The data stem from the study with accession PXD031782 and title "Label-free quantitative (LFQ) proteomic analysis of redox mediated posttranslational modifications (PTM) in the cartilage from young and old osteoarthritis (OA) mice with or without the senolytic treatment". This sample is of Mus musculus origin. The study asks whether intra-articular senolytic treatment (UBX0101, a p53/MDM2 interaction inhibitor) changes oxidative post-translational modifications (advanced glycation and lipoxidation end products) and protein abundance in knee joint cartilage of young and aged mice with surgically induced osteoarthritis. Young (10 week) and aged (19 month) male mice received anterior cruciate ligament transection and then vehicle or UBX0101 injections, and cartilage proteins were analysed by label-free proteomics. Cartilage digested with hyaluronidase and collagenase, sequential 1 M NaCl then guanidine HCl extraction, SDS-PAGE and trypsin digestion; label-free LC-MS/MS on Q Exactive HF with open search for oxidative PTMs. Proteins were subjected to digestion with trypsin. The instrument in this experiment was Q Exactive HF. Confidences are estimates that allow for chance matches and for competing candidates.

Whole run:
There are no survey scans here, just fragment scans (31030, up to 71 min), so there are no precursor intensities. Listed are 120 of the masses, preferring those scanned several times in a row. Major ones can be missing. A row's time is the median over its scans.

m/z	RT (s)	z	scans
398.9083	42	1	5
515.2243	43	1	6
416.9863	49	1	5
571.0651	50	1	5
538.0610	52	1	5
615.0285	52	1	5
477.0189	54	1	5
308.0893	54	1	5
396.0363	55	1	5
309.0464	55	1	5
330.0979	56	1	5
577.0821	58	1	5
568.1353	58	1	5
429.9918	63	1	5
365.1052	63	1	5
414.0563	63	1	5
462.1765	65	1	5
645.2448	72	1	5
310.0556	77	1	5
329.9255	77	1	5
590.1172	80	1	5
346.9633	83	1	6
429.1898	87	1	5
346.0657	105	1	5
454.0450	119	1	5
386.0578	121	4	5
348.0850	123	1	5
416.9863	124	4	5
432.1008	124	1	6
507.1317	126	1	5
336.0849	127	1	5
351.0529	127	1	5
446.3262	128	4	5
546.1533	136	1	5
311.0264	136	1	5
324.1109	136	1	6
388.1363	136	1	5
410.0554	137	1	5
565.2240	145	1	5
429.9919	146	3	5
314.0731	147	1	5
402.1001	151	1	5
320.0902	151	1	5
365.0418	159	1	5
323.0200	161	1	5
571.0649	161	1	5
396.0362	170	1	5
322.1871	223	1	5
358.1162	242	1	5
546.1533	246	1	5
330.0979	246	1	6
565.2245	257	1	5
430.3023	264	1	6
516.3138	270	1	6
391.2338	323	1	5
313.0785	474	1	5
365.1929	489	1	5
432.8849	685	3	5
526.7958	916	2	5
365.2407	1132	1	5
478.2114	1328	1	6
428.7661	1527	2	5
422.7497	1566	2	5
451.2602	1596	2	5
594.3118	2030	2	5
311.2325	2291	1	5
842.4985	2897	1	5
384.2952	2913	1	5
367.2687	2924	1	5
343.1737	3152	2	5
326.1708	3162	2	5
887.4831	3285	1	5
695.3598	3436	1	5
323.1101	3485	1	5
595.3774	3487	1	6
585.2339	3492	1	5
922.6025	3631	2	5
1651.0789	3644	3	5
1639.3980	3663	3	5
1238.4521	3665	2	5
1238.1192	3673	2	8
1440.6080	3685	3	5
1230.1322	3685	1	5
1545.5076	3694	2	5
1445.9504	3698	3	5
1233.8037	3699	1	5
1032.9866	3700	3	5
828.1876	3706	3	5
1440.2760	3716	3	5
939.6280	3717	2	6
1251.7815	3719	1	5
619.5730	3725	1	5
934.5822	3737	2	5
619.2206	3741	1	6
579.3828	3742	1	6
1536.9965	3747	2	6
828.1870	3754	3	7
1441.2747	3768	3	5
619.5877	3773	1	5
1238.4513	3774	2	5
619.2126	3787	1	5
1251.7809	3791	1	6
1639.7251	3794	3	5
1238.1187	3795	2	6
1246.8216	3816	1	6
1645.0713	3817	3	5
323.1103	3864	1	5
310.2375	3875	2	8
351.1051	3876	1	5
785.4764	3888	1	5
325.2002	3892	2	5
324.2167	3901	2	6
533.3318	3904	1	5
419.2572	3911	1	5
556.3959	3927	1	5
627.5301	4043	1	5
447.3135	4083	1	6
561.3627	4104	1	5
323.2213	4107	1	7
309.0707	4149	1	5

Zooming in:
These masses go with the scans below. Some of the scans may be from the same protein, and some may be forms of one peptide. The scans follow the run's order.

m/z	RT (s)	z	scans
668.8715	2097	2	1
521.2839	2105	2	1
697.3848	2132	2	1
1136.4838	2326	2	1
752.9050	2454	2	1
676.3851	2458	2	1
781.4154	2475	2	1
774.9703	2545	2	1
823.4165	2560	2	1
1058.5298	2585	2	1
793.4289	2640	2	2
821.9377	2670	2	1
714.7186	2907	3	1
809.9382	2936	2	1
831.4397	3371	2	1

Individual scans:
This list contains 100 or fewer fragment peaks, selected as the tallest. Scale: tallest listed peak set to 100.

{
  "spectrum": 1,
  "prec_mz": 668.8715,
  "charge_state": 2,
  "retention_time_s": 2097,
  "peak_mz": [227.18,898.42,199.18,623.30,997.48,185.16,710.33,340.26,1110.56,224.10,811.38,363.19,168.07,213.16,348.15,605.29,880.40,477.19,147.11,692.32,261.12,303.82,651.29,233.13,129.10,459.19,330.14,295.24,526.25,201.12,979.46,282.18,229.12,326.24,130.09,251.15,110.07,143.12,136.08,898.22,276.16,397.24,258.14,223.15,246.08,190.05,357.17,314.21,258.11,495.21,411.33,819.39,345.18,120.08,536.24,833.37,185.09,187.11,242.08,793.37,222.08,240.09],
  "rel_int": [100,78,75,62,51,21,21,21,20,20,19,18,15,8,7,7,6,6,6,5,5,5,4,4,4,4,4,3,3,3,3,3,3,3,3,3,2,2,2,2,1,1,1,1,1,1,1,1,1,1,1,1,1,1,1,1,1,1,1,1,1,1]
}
Best hit: LLIVSTSPYSEK
Certainty: 99%
Peak identities:
227.18	b2
898.42	y8
199.18	a2
623.30	y5
997.48	y9
185.16	int. IV-CO
710.33	y6
340.26	b3
1110.56	y10
811.38	y7
363.19	y3
213.16	int. IV
348.15	int. SPY
605.29	y5-H2O
880.40	y8-H2O
477.19	int. PYSE
147.11	y1
692.32	y6-H2O
261.12	int. PY
233.13	int. PY-CO
129.10	y1-H2O
330.14	int. SPY-H2O
526.25	y4
326.24	int. LIV
130.09	y1-NH3
136.08	immonium Y
276.16	y2
258.14	y2-H2O
345.18	y3-H2O
185.09	int. SP
187.11	int. VS
793.37	y7-H2O

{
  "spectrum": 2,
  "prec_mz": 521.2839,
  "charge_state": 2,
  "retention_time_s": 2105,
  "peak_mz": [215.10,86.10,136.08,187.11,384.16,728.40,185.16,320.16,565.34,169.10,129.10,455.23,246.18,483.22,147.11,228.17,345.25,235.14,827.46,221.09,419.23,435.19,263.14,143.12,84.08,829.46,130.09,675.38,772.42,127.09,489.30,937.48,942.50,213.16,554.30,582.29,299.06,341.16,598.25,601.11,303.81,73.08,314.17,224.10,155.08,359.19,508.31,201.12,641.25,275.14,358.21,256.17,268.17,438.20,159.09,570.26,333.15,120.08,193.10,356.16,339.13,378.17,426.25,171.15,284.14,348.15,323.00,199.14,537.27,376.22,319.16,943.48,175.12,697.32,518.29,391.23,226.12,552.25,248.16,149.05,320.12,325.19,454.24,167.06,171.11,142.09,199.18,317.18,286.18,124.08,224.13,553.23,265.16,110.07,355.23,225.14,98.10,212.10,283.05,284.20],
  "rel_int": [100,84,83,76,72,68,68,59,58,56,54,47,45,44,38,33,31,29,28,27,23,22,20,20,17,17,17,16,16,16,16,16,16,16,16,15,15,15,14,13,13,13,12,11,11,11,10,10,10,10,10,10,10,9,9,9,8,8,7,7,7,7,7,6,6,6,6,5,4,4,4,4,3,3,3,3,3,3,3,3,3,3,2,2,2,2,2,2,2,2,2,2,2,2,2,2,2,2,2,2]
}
Best hit: VDVYGYVVK
Certainty: 99%
Peak identities:
215.10	b2
136.08	immonium Y
187.11	a2
384.16	int. YGY
728.40	y6
320.16	int. VYG
565.34	y5
129.10	y1-H2O
246.18	y2
483.22	int. VYGY
147.11	y1
228.17	y2-H2O
345.25	y3
827.46	y7
419.23	int. GYVV
435.19	int. DVYG
84.08	immonium K-NH3
130.09	y1-NH3
942.50	y8
314.17	b3
508.31	y4
378.17	int. DVY
697.32	b6
286.18	a3

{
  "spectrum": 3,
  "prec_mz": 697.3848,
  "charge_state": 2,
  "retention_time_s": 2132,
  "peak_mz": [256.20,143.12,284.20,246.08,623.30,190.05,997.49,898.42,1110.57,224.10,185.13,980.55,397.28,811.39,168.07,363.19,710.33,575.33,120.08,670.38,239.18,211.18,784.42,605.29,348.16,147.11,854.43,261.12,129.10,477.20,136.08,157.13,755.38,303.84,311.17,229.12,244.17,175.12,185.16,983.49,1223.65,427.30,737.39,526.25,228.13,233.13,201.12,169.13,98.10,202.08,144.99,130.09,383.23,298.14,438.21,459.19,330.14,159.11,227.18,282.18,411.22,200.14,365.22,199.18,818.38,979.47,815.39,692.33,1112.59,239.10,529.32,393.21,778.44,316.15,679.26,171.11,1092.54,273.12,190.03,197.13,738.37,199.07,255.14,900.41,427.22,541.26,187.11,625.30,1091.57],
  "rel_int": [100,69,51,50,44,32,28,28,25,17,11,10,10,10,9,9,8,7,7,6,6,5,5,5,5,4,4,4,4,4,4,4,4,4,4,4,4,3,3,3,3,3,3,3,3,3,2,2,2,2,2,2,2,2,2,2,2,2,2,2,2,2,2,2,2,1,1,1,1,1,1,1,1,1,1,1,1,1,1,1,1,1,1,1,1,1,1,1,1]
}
Relative to scan 1, this peptide measures about 57.03 Da heavier. The peaks in common include that scan's y3, y4, y5, y6, y7, y8, y9 and y10. Moved by the same mass: that scan's b2 to 284.20, b3 to 397.28.
Best hit: [Carbamidomethyl]-LLIVSTSPYSEK
Certainty: 85%
Peak identities:
256.20	a2
143.12	a1
284.20	b2
623.30	y5
997.49	y9
898.42	y8
1110.57	y10
397.28	b3
811.39	y7
363.19	y3
710.33	y6
605.29	y5-H2O
348.16	int. SPY
147.11	y1
261.12	int. PY
129.10	y1-H2O
477.20	int. PYSE
136.08	immonium Y
1223.65	y11
526.25	y4
233.13	int. PY-CO
130.09	y1-NH3
330.14	int. SPY-H2O
159.11	int. VS-CO
227.18	int. LI
199.18	int. LI-CO
979.47	y9-H2O
692.33	y6-H2O
171.11	b1
1092.54	y10-H2O
187.11	int. VS

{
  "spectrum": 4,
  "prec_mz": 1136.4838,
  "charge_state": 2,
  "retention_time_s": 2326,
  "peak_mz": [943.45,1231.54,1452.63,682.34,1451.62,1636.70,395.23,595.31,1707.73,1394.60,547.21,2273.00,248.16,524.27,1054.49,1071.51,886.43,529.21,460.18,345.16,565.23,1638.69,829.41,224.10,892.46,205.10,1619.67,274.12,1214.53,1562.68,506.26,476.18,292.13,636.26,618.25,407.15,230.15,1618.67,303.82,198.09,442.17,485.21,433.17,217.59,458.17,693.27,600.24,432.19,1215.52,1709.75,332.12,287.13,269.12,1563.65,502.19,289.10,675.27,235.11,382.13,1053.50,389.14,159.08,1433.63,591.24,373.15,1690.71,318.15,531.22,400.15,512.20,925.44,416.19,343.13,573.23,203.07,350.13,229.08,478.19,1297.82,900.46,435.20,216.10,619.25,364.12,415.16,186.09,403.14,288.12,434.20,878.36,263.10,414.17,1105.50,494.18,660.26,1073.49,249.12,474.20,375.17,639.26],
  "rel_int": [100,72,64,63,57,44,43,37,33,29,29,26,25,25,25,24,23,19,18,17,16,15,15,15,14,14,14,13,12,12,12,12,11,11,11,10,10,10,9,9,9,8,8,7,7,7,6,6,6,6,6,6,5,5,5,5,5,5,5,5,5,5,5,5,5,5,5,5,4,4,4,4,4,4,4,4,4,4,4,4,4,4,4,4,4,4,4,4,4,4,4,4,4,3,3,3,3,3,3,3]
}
Best hit: SDFGSAAGQGYC[Carbamidomethyl]QGGFSAEFTK
Certainty: 99%
Peak identities:
943.45	y9
1231.54	y11
1452.63	y13 M+1
682.34	y6
1451.62	y13
1636.70	y15
395.23	y3
595.31	y5
1707.73	y16
1394.60	y12
547.21	b6-H2O
248.16	y2
524.27	y4
1054.49	y10-NH3
1071.51	y10
886.43	y8
565.23	b6
829.41	y7
205.10	int. FG
1619.67	y15-NH3
274.12	int. FGS-H2O
1214.53	y11-NH3
1562.68	y14-NH3
506.26	y4-H2O
476.18	b5-H2O
292.13	int. FGS
636.26	b7
618.25	b7-H2O
407.15	b4
230.15	y2-H2O
1618.67	y15-H2O
198.09	int. GSA-H2O
693.27	b8
332.12	b3-H2O
287.13	int. GSAA
289.10	int. C[Carbamidomethyl]Q
675.27	b8-H2O
235.11	int. FS
1053.50	y10-H2O
389.14	b4-H2O
159.08	int. SA
1433.63	y13-H2O
1690.71	y16-NH3
925.44	y9-H2O
203.07	b2
350.13	b3
216.10	int. GSA
186.09	int. GQ
288.12	int. SAE
878.36	b10
263.10	int. DF
494.18	b5
249.12	int. FT

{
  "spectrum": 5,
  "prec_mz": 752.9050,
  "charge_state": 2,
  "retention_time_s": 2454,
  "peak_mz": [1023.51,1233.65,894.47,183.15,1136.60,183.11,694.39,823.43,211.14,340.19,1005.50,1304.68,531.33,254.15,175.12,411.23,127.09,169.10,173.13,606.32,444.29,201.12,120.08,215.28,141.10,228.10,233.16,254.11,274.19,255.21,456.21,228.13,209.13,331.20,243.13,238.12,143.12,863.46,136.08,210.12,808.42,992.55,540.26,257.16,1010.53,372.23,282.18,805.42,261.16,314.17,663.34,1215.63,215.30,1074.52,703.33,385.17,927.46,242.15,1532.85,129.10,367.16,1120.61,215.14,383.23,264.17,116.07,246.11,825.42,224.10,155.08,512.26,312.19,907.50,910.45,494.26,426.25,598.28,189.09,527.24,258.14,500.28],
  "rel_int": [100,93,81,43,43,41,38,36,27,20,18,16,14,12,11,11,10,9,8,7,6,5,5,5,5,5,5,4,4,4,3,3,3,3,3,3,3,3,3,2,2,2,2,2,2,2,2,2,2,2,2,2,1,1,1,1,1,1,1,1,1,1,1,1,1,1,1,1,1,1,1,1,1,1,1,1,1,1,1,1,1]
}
Best hit: VTAPLEAEYSGLVR
Certainty: 99%
Peak identities:
1023.51	y9
1233.65	y11
894.47	y8
183.15	int. PL-CO
1136.60	y10
183.11	b2-H2O
694.39	y6
823.43	y7
211.14	int. PL
340.19	int. PLE
1005.50	y9-H2O
1304.68	y12
531.33	y5
254.15	b3-H2O
175.12	y1
411.23	int. APLE
169.10	int. AP
173.13	a2
444.29	y4
201.12	b2
141.10	int. AP-CO
274.19	y2
243.13	int. LE
136.08	immonium Y
257.16	y2-NH3
282.18	int. APL
805.42	y7-H2O
314.17	int. LEA
1215.63	y11-H2O
703.33	int. PLEAEY
215.14	int. LE-CO
383.23	int. TAPL
258.14	int. SGL

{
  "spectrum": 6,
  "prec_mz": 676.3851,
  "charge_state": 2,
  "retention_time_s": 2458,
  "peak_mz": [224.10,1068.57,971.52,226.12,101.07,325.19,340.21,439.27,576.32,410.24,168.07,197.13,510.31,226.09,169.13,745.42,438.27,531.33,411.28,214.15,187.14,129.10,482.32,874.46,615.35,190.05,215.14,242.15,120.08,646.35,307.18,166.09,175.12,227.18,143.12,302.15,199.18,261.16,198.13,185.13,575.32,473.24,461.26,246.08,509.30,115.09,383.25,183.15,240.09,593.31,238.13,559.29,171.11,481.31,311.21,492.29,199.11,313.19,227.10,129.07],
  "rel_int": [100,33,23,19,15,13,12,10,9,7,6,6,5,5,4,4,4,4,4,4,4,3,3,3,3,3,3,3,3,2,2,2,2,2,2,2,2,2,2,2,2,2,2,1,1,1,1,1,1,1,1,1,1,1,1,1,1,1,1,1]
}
Best hit: GLIPPEVDSVAVR
Certainty: 99%
Peak identities:
1068.57	y10
971.52	y9
745.42	y7
531.33	y5
874.46	y8
646.35	y6
175.12	y1
143.12	a2
171.11	b2

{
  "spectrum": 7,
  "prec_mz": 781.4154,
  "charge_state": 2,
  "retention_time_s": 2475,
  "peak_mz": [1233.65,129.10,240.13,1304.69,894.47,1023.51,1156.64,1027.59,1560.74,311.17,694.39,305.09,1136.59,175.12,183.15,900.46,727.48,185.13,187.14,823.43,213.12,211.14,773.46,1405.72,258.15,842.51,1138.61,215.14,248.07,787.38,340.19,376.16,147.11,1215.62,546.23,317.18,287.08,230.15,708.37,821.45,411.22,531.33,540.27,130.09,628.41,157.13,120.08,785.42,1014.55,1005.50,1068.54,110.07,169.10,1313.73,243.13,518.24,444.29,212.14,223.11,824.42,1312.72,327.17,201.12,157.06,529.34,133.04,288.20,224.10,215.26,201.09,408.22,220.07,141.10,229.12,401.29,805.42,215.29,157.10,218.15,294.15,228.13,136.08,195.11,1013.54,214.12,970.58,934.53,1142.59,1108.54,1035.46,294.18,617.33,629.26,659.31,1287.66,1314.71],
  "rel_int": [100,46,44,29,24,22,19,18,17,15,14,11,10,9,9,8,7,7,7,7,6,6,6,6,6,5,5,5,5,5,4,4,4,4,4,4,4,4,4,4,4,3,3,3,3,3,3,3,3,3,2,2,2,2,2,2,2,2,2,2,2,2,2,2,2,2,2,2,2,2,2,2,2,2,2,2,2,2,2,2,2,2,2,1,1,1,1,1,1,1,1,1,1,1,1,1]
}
Compared with scan 5, this peptide measures about 57.02 Da heavier. The peaks in common include scan 5's y5, y6, y7, y8, y9, y10, y11 and y12. Shifted by that mass: scan 5's b2 to 258.15.
Best hit: [Carbamidomethyl]-VTAPLEAEYSGLVR
Certainty: 85%
Peak identities:
1233.65	y11
129.10	a1
240.13	b2-H2O
1304.69	y12
894.47	y8
1023.51	y9
311.17	b3-H2O
694.39	y6
1136.59	y10
175.12	y1
183.15	int. PL-CO
823.43	y7
211.14	int. PL
1405.72	y13
258.15	b2
215.14	int. LE-CO
340.19	int. PLE
230.15	a2
411.22	int. APLE
531.33	y5
1005.50	y9-H2O
169.10	int. AP
243.13	int. LE
444.29	y4
201.09	int. EA
408.22	b4-H2O
141.10	int. AP-CO
805.42	y7-H2O
157.10	b1
136.08	immonium Y
617.33	y11^2
1287.66	y12-NH3

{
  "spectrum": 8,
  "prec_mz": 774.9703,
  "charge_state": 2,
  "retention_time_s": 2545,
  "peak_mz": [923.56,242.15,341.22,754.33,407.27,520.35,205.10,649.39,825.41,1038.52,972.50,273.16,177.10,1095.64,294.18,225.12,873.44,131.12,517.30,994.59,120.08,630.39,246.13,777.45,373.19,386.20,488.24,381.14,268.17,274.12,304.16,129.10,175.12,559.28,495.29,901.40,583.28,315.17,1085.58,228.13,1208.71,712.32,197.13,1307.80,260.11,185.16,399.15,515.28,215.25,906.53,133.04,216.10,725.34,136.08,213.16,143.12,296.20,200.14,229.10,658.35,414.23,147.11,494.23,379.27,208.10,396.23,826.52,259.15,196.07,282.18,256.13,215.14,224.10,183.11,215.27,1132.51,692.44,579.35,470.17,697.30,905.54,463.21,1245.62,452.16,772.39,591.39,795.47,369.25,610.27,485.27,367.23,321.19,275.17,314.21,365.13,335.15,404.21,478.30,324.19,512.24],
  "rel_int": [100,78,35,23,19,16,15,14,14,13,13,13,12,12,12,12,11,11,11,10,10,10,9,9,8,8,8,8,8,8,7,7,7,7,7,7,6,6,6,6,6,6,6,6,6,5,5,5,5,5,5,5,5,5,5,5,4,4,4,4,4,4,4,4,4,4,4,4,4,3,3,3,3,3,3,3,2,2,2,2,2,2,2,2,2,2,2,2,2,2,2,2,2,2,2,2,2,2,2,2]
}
Best hit: IQVITAPPVIIEQK
Certainty: 99%
Peak identities:
923.56	y8
242.15	b2
341.22	b3
520.35	int. PPVII
649.39	int. PPVIIE
1095.64	y10
294.18	int. PPV
225.12	b2-NH3
517.30	y4
994.59	y9
630.39	y5
386.20	y3-H2O
129.10	y1-H2O
1208.71	y11
1307.80	y12
906.53	y8-NH3
296.20	int. VIT-H2O
147.11	y1
826.52	y7
905.54	y8-H2O
275.17	y2
314.21	int. VIT
404.21	y3
324.19	b3-NH3

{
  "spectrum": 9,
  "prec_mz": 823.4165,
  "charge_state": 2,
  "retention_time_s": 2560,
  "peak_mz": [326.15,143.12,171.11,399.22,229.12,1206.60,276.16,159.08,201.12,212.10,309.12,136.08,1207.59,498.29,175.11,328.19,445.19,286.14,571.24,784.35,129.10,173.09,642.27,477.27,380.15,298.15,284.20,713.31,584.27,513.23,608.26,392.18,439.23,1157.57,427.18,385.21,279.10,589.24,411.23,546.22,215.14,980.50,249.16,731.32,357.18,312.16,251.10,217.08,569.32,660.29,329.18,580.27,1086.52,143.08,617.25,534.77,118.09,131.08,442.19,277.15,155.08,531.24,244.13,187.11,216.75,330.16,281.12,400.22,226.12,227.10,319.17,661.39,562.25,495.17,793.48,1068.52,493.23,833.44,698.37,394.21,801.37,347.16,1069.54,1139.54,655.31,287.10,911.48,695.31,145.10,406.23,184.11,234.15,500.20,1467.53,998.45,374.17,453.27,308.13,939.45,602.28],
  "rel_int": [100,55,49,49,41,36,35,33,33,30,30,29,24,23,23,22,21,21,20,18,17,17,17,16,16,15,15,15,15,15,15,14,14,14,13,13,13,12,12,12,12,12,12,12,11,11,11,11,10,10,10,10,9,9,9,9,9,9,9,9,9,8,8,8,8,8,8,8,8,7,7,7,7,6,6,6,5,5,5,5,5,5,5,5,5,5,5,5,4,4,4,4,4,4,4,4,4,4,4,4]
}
Best hit: AVLDVAETGTEAAAATGV
Certainty: 99%
Peak identities:
143.12	a2
171.11	b2
399.22	b4
276.16	y3
498.29	b5
175.11	y2
328.19	int. VLD
286.14	int. DVA
284.20	b3
1157.57	b12
569.32	b6
329.18	y4-H2O
1086.52	b11
118.09	y1
244.13	int. AAT
400.22	y5-H2O
226.12	int. AAT-H2O
1068.52	b11-H2O
698.37	b7

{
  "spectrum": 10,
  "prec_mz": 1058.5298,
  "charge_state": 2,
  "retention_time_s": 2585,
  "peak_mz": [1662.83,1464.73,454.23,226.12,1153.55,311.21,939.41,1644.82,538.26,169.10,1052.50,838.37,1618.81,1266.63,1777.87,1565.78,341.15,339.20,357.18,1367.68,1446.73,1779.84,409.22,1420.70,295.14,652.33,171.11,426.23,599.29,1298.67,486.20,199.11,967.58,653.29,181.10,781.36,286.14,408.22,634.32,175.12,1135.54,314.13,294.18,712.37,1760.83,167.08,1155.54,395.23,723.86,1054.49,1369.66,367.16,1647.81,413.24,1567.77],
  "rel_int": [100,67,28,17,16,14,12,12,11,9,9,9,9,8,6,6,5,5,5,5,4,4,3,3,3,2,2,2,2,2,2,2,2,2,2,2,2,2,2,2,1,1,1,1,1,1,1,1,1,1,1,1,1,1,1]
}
Best hit: PAGIDPTPTLTLTGQDEFSR
Certainty: 99%
Peak identities:
1662.83	y15
1464.73	y13
454.23	b5
226.12	b3
1153.55	y10
311.21	a4
939.41	y8
1644.82	y15-H2O
538.26	y4
169.10	b2
1052.50	y9
838.37	y7
1266.63	y11
1777.87	y16
1565.78	y14
339.20	b4
357.18	int. AGID
1367.68	y12
409.22	y3
652.33	b7
171.11	int. GI
426.23	a5
199.11	int. PT
653.29	y5
181.10	int. PT-H2O
286.14	int. GID
634.32	b7-H2O
175.12	y1
1135.54	y10-H2O
314.13	int. DPT
1760.83	y16-NH3
723.86	y13-H2O^2
413.24	int. TPTL

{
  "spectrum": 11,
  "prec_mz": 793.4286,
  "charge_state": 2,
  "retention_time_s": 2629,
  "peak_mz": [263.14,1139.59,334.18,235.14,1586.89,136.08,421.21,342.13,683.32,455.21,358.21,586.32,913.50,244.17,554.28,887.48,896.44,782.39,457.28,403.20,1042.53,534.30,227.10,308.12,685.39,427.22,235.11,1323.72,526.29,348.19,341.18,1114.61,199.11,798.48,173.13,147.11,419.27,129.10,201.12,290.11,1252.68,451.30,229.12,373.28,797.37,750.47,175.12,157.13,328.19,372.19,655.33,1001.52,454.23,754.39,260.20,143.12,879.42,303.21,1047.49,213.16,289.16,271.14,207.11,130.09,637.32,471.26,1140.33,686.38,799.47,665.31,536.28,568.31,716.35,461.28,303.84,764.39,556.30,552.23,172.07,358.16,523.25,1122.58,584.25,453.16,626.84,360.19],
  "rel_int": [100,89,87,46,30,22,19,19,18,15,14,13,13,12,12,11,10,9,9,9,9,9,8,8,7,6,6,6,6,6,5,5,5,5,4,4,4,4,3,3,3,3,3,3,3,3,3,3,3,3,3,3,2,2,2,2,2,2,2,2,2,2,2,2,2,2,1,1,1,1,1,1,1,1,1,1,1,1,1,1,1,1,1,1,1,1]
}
Best hit: VYALPEDLVEVNPK
Certainty: 99%
Peak identities:
263.14	b2
1139.59	y10
334.18	b3
235.14	a2
136.08	immonium Y
342.13	int. PED
683.32	int. PEDLVE
455.21	int. LPED
358.21	y3
586.32	y5
913.50	y8
244.17	y2
554.28	int. PEDLV
1042.53	y9
227.10	int. PE
685.39	y6
235.11	int. YA
1323.72	y12
348.19	int. YAL
341.18	y3-NH3
199.11	int. PE-CO
147.11	y1
129.10	y1-H2O
201.12	int. DL-CO
1252.68	y11
229.12	int. DL
328.19	int. DLV
213.16	int. LV
207.11	int. YA-CO
130.09	y1-NH3
568.31	y5-H2O
358.16	int. EDL
1122.58	y10-NH3
626.84	y11^2

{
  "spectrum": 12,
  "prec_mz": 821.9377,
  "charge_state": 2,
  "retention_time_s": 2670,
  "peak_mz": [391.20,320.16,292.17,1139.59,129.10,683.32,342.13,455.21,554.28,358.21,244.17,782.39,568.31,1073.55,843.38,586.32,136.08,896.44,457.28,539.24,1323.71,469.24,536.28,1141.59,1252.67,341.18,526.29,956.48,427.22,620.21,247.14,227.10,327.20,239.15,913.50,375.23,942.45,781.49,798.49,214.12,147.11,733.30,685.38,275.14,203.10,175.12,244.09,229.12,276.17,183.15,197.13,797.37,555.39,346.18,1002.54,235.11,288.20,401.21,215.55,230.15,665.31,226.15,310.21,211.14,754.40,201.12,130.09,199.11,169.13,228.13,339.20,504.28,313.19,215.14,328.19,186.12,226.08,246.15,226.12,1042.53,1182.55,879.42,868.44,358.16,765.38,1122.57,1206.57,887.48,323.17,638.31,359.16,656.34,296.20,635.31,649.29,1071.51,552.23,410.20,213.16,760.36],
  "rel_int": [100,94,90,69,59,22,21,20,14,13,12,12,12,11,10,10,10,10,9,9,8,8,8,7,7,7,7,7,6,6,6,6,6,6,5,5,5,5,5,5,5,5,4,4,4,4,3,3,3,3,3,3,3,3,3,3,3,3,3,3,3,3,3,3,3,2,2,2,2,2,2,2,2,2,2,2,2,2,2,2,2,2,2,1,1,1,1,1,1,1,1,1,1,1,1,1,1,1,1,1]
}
Compared with scan 11, the neutral mass is about 57.02 Da heavier. The peaks in common include scan 11's y3, y5, y6, y8, y9, y10, y11 and y12. Moved by the same mass: that scan's b2 to 320.16, b3 to 391.20.
Best hit: [Carbamidomethyl]-VYALPEDLVEVNPK
Certainty: 70%
Peak identities:
391.20	b3
320.16	b2
292.17	a2
1139.59	y10
129.10	a1
683.32	int. PEDLVE
342.13	int. PED
455.21	int. LPED
554.28	int. PEDLV
358.21	y3
244.17	y2
568.31	y5-H2O
586.32	y5
136.08	immonium Y
1323.71	y12
1252.67	y11
341.18	y3-NH3
227.10	int. PE
913.50	y8
214.12	int. VN
147.11	y1
685.38	y6
229.12	int. DL
183.15	int. LP-CO
235.11	int. YA
226.15	y2-H2O
211.14	int. LP
201.12	int. DL-CO
130.09	y1-NH3
199.11	int. PE-CO
504.28	b4
328.19	int. DLV
186.12	int. VN-CO
1042.53	y9
358.16	int. EDL
1122.57	y10-NH3
213.16	int. LV

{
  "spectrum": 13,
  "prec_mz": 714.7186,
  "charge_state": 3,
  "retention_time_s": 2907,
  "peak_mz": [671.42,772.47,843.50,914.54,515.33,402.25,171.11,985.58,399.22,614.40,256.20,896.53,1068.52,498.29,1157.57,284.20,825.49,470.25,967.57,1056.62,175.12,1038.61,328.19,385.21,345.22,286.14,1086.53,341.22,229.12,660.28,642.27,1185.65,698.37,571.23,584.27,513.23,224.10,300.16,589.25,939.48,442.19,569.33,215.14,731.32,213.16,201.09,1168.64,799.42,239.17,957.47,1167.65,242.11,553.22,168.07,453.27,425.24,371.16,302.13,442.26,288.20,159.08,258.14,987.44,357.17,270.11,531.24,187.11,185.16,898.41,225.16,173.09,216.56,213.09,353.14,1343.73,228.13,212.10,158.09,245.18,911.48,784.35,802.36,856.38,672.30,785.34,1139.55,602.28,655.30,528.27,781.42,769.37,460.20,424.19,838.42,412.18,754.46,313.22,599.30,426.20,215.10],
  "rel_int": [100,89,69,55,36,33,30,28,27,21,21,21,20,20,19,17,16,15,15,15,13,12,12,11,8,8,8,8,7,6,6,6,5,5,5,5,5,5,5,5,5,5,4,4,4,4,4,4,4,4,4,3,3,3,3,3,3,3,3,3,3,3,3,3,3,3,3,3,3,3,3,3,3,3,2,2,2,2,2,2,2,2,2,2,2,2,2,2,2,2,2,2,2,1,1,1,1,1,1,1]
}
Relative to scan 9, this peptide measures about 496.32 Da heavier. The peaks in common include that scan's b2, b3, b4, b5, b6, b7, b11 and b12. Shifted by that mass: scan 9's y1 to 614.40 (y6 here), y2 to 671.42 (y7 here), y3 to 772.47 (y8 here).
Best hit: AVLDVAETGTEAAAATGVIGGIR
Certainty: 99%
Peak identities:
671.42	y7
772.47	y8
843.50	y9
914.54	y10
515.33	y5
402.25	y4
171.11	b2
985.58	y11
399.22	b4
614.40	y6
256.20	a3
896.53	y10-H2O
1068.52	b11-H2O
498.29	b5
1157.57	b12
284.20	b3
825.49	y9-H2O
967.57	y11-H2O
1056.62	y12
175.12	y1
1038.61	y12-H2O
328.19	int. VLD
385.21	y4-NH3
345.22	y3
286.14	int. DVA
1086.53	b11
341.22	int. IGGI
229.12	int. LD
1185.65	y13
698.37	b7
300.16	int. VAE
939.48	b10-H2O
569.33	b6
213.16	int. VL
201.09	int. AE
1168.64	y13-NH3
799.42	b8
1167.65	y13-H2O
302.13	int. AET
288.20	y2
159.08	int. TG
258.14	int. TGV
187.11	int. DV-CO
185.16	int. VL-CO
173.09	int. AT
1343.73	y15
228.13	int. IGG
158.09	y1-NH3
1139.55	b12-H2O
781.42	b8-H2O
754.46	y8-H2O
215.10	int. DV

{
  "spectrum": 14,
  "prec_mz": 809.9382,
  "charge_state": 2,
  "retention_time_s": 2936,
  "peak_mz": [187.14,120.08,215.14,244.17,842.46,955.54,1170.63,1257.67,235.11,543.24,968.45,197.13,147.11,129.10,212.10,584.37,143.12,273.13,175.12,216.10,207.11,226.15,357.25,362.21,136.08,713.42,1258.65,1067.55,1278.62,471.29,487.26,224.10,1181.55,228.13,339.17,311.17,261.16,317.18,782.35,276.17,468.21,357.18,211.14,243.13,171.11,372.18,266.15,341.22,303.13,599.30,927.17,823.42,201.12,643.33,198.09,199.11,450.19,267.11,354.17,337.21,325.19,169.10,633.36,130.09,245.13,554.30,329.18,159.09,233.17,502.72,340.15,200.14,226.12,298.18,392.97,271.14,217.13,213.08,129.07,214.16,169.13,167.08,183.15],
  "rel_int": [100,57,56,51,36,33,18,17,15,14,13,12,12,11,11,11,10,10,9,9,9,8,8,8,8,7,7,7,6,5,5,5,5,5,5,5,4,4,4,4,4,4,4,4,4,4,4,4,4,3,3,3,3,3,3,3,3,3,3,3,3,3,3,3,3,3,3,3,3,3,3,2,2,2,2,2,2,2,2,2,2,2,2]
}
Best hit: TLFSSQIEELNLPK
Certainty: 99%
Peak identities:
187.14	a2
120.08	immonium F
215.14	b2
244.17	y2
842.46	y7
955.54	y8
1170.63	y10
1257.67	y11
235.11	int. FS
197.13	b2-H2O
147.11	y1
129.10	y1-H2O
584.37	y5
216.10	int. SQ
207.11	int. FS-CO
226.15	y2-H2O
357.25	y3
362.21	b3
713.42	y6
471.29	y4
228.13	int. LN
339.17	int. ELN-H2O
311.17	int. SQI-H2O
357.18	int. ELN
211.14	int. LP
243.13	int. IE
372.18	int. IEE
341.22	int. LNL
303.13	int. SSQ
198.09	int. SQ-H2O
450.19	int. FSSQ
354.17	int. IEE-H2O
130.09	y1-NH3
329.18	int. SQI
200.14	int. LN-CO
183.15	int. LP-CO

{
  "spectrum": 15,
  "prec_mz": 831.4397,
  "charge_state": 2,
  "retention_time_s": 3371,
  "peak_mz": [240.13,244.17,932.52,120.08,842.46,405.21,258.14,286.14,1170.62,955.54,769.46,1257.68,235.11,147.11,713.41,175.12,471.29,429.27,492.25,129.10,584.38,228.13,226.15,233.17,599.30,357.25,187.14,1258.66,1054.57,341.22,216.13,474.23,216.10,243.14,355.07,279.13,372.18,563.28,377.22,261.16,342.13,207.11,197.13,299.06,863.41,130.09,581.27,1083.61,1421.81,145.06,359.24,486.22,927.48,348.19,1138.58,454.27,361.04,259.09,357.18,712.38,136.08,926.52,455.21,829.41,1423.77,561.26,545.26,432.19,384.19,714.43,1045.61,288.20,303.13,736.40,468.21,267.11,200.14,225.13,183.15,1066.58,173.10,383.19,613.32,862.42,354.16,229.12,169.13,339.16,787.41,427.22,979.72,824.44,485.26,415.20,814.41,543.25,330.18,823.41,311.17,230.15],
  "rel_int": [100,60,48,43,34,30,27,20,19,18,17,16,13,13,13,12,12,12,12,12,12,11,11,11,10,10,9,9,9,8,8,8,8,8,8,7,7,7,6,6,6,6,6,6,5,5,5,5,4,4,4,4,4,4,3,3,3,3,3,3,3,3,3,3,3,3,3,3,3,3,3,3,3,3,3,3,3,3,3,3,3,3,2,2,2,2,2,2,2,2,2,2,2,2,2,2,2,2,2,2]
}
Relative to scan 14, the neutral mass is about 43.00 Da heavier. Shared peaks include scan 14's y3, y4, y5, y6, y7, y8, y10 and y11. Shifted by that mass: scan 14's b2 to 258.14, b3 to 405.21.
Best hit: [Carbamyl]-TLFSSQIEELNLPK
Certainty: 90%
Peak identities:
240.13	b2-H2O
244.17	y2
120.08	immonium F
842.46	y7
405.21	b3
258.14	b2
1170.62	y10
955.54	y8
1257.68	y11
235.11	int. FS
147.11	y1
713.41	y6
471.29	y4
492.25	b4
129.10	y1-H2O
584.38	y5
228.13	int. LN
226.15	y2-H2O
233.17	int. LF-CO
357.25	y3
341.22	int. LNL
474.23	b4-H2O
216.10	int. SQ
243.14	int. IE
372.18	int. IEE
377.22	a3
261.16	int. LF
207.11	int. FS-CO
130.09	y1-NH3
1083.61	y9
145.06	b1
486.22	int. EELN
348.19	int. LFS
454.27	y4-NH3
259.09	int. EE
357.18	int. ELN
561.26	b5-H2O
303.13	int. SSQ
200.14	int. LN-CO
1066.58	y9-NH3
354.16	int. IEE-H2O
339.16	int. ELN-H2O
824.44	y7-H2O
485.26	int. IEEL
230.15	a2

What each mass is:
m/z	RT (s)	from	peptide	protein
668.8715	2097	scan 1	LLIVSTSPYSEK	Ruvbl2
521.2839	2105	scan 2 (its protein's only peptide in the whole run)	VDVYGYVVK	Ptprc (rests on one peptide)
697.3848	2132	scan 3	[Carbamidomethyl]-LLIVSTSPYSEK	Ruvbl2
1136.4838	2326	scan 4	SDFGSAAGQGYC[Carbamidomethyl]QGGFSAEFTK	Itga5
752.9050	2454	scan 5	VTAPLEAEYSGLVR	Itga5
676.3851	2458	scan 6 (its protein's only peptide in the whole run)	GLIPPEVDSVAVR	Engase (rests on one peptide)
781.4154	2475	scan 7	[Carbamidomethyl]-VTAPLEAEYSGLVR	Itga5
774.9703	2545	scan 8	IQVITAPPVIIEQK	Igsf10
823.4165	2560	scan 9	AVLDVAETGTEAAAATGV	Serpina3k (or a close relative)
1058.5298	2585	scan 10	PAGIDPTPTLTLTGQDEFSR	Itga5
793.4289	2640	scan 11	VYALPEDLVEVNPK	Lcp1
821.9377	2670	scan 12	[Carbamidomethyl]-VYALPEDLVEVNPK (uncertain)	Lcp1, if the peptide is right
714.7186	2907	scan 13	AVLDVAETGTEAAAATGVIGGIR	Serpina3k
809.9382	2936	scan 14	TLFSSQIEELNLPK	Serpina3k
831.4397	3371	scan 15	[Carbamyl]-TLFSSQIEELNLPK	Serpina3k

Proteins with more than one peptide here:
- Scans 4, 5, 7 and 10: 3 peptides of Integrin alpha-5 (Itga5, P11688). These scans cover residues 197-218, 375-394 and 698-711 of its 1053 residues.
- Scans 9, 13, 14 and 15: 3 peptides of Serine (or cysteine) peptidase inhibitor, clade A, member 3K (Serpina3k, A0A0R4J0I1). These scans cover residues 301-314 and 361-383 of its 418 residues. 1 of the peptides could also come from a close relative.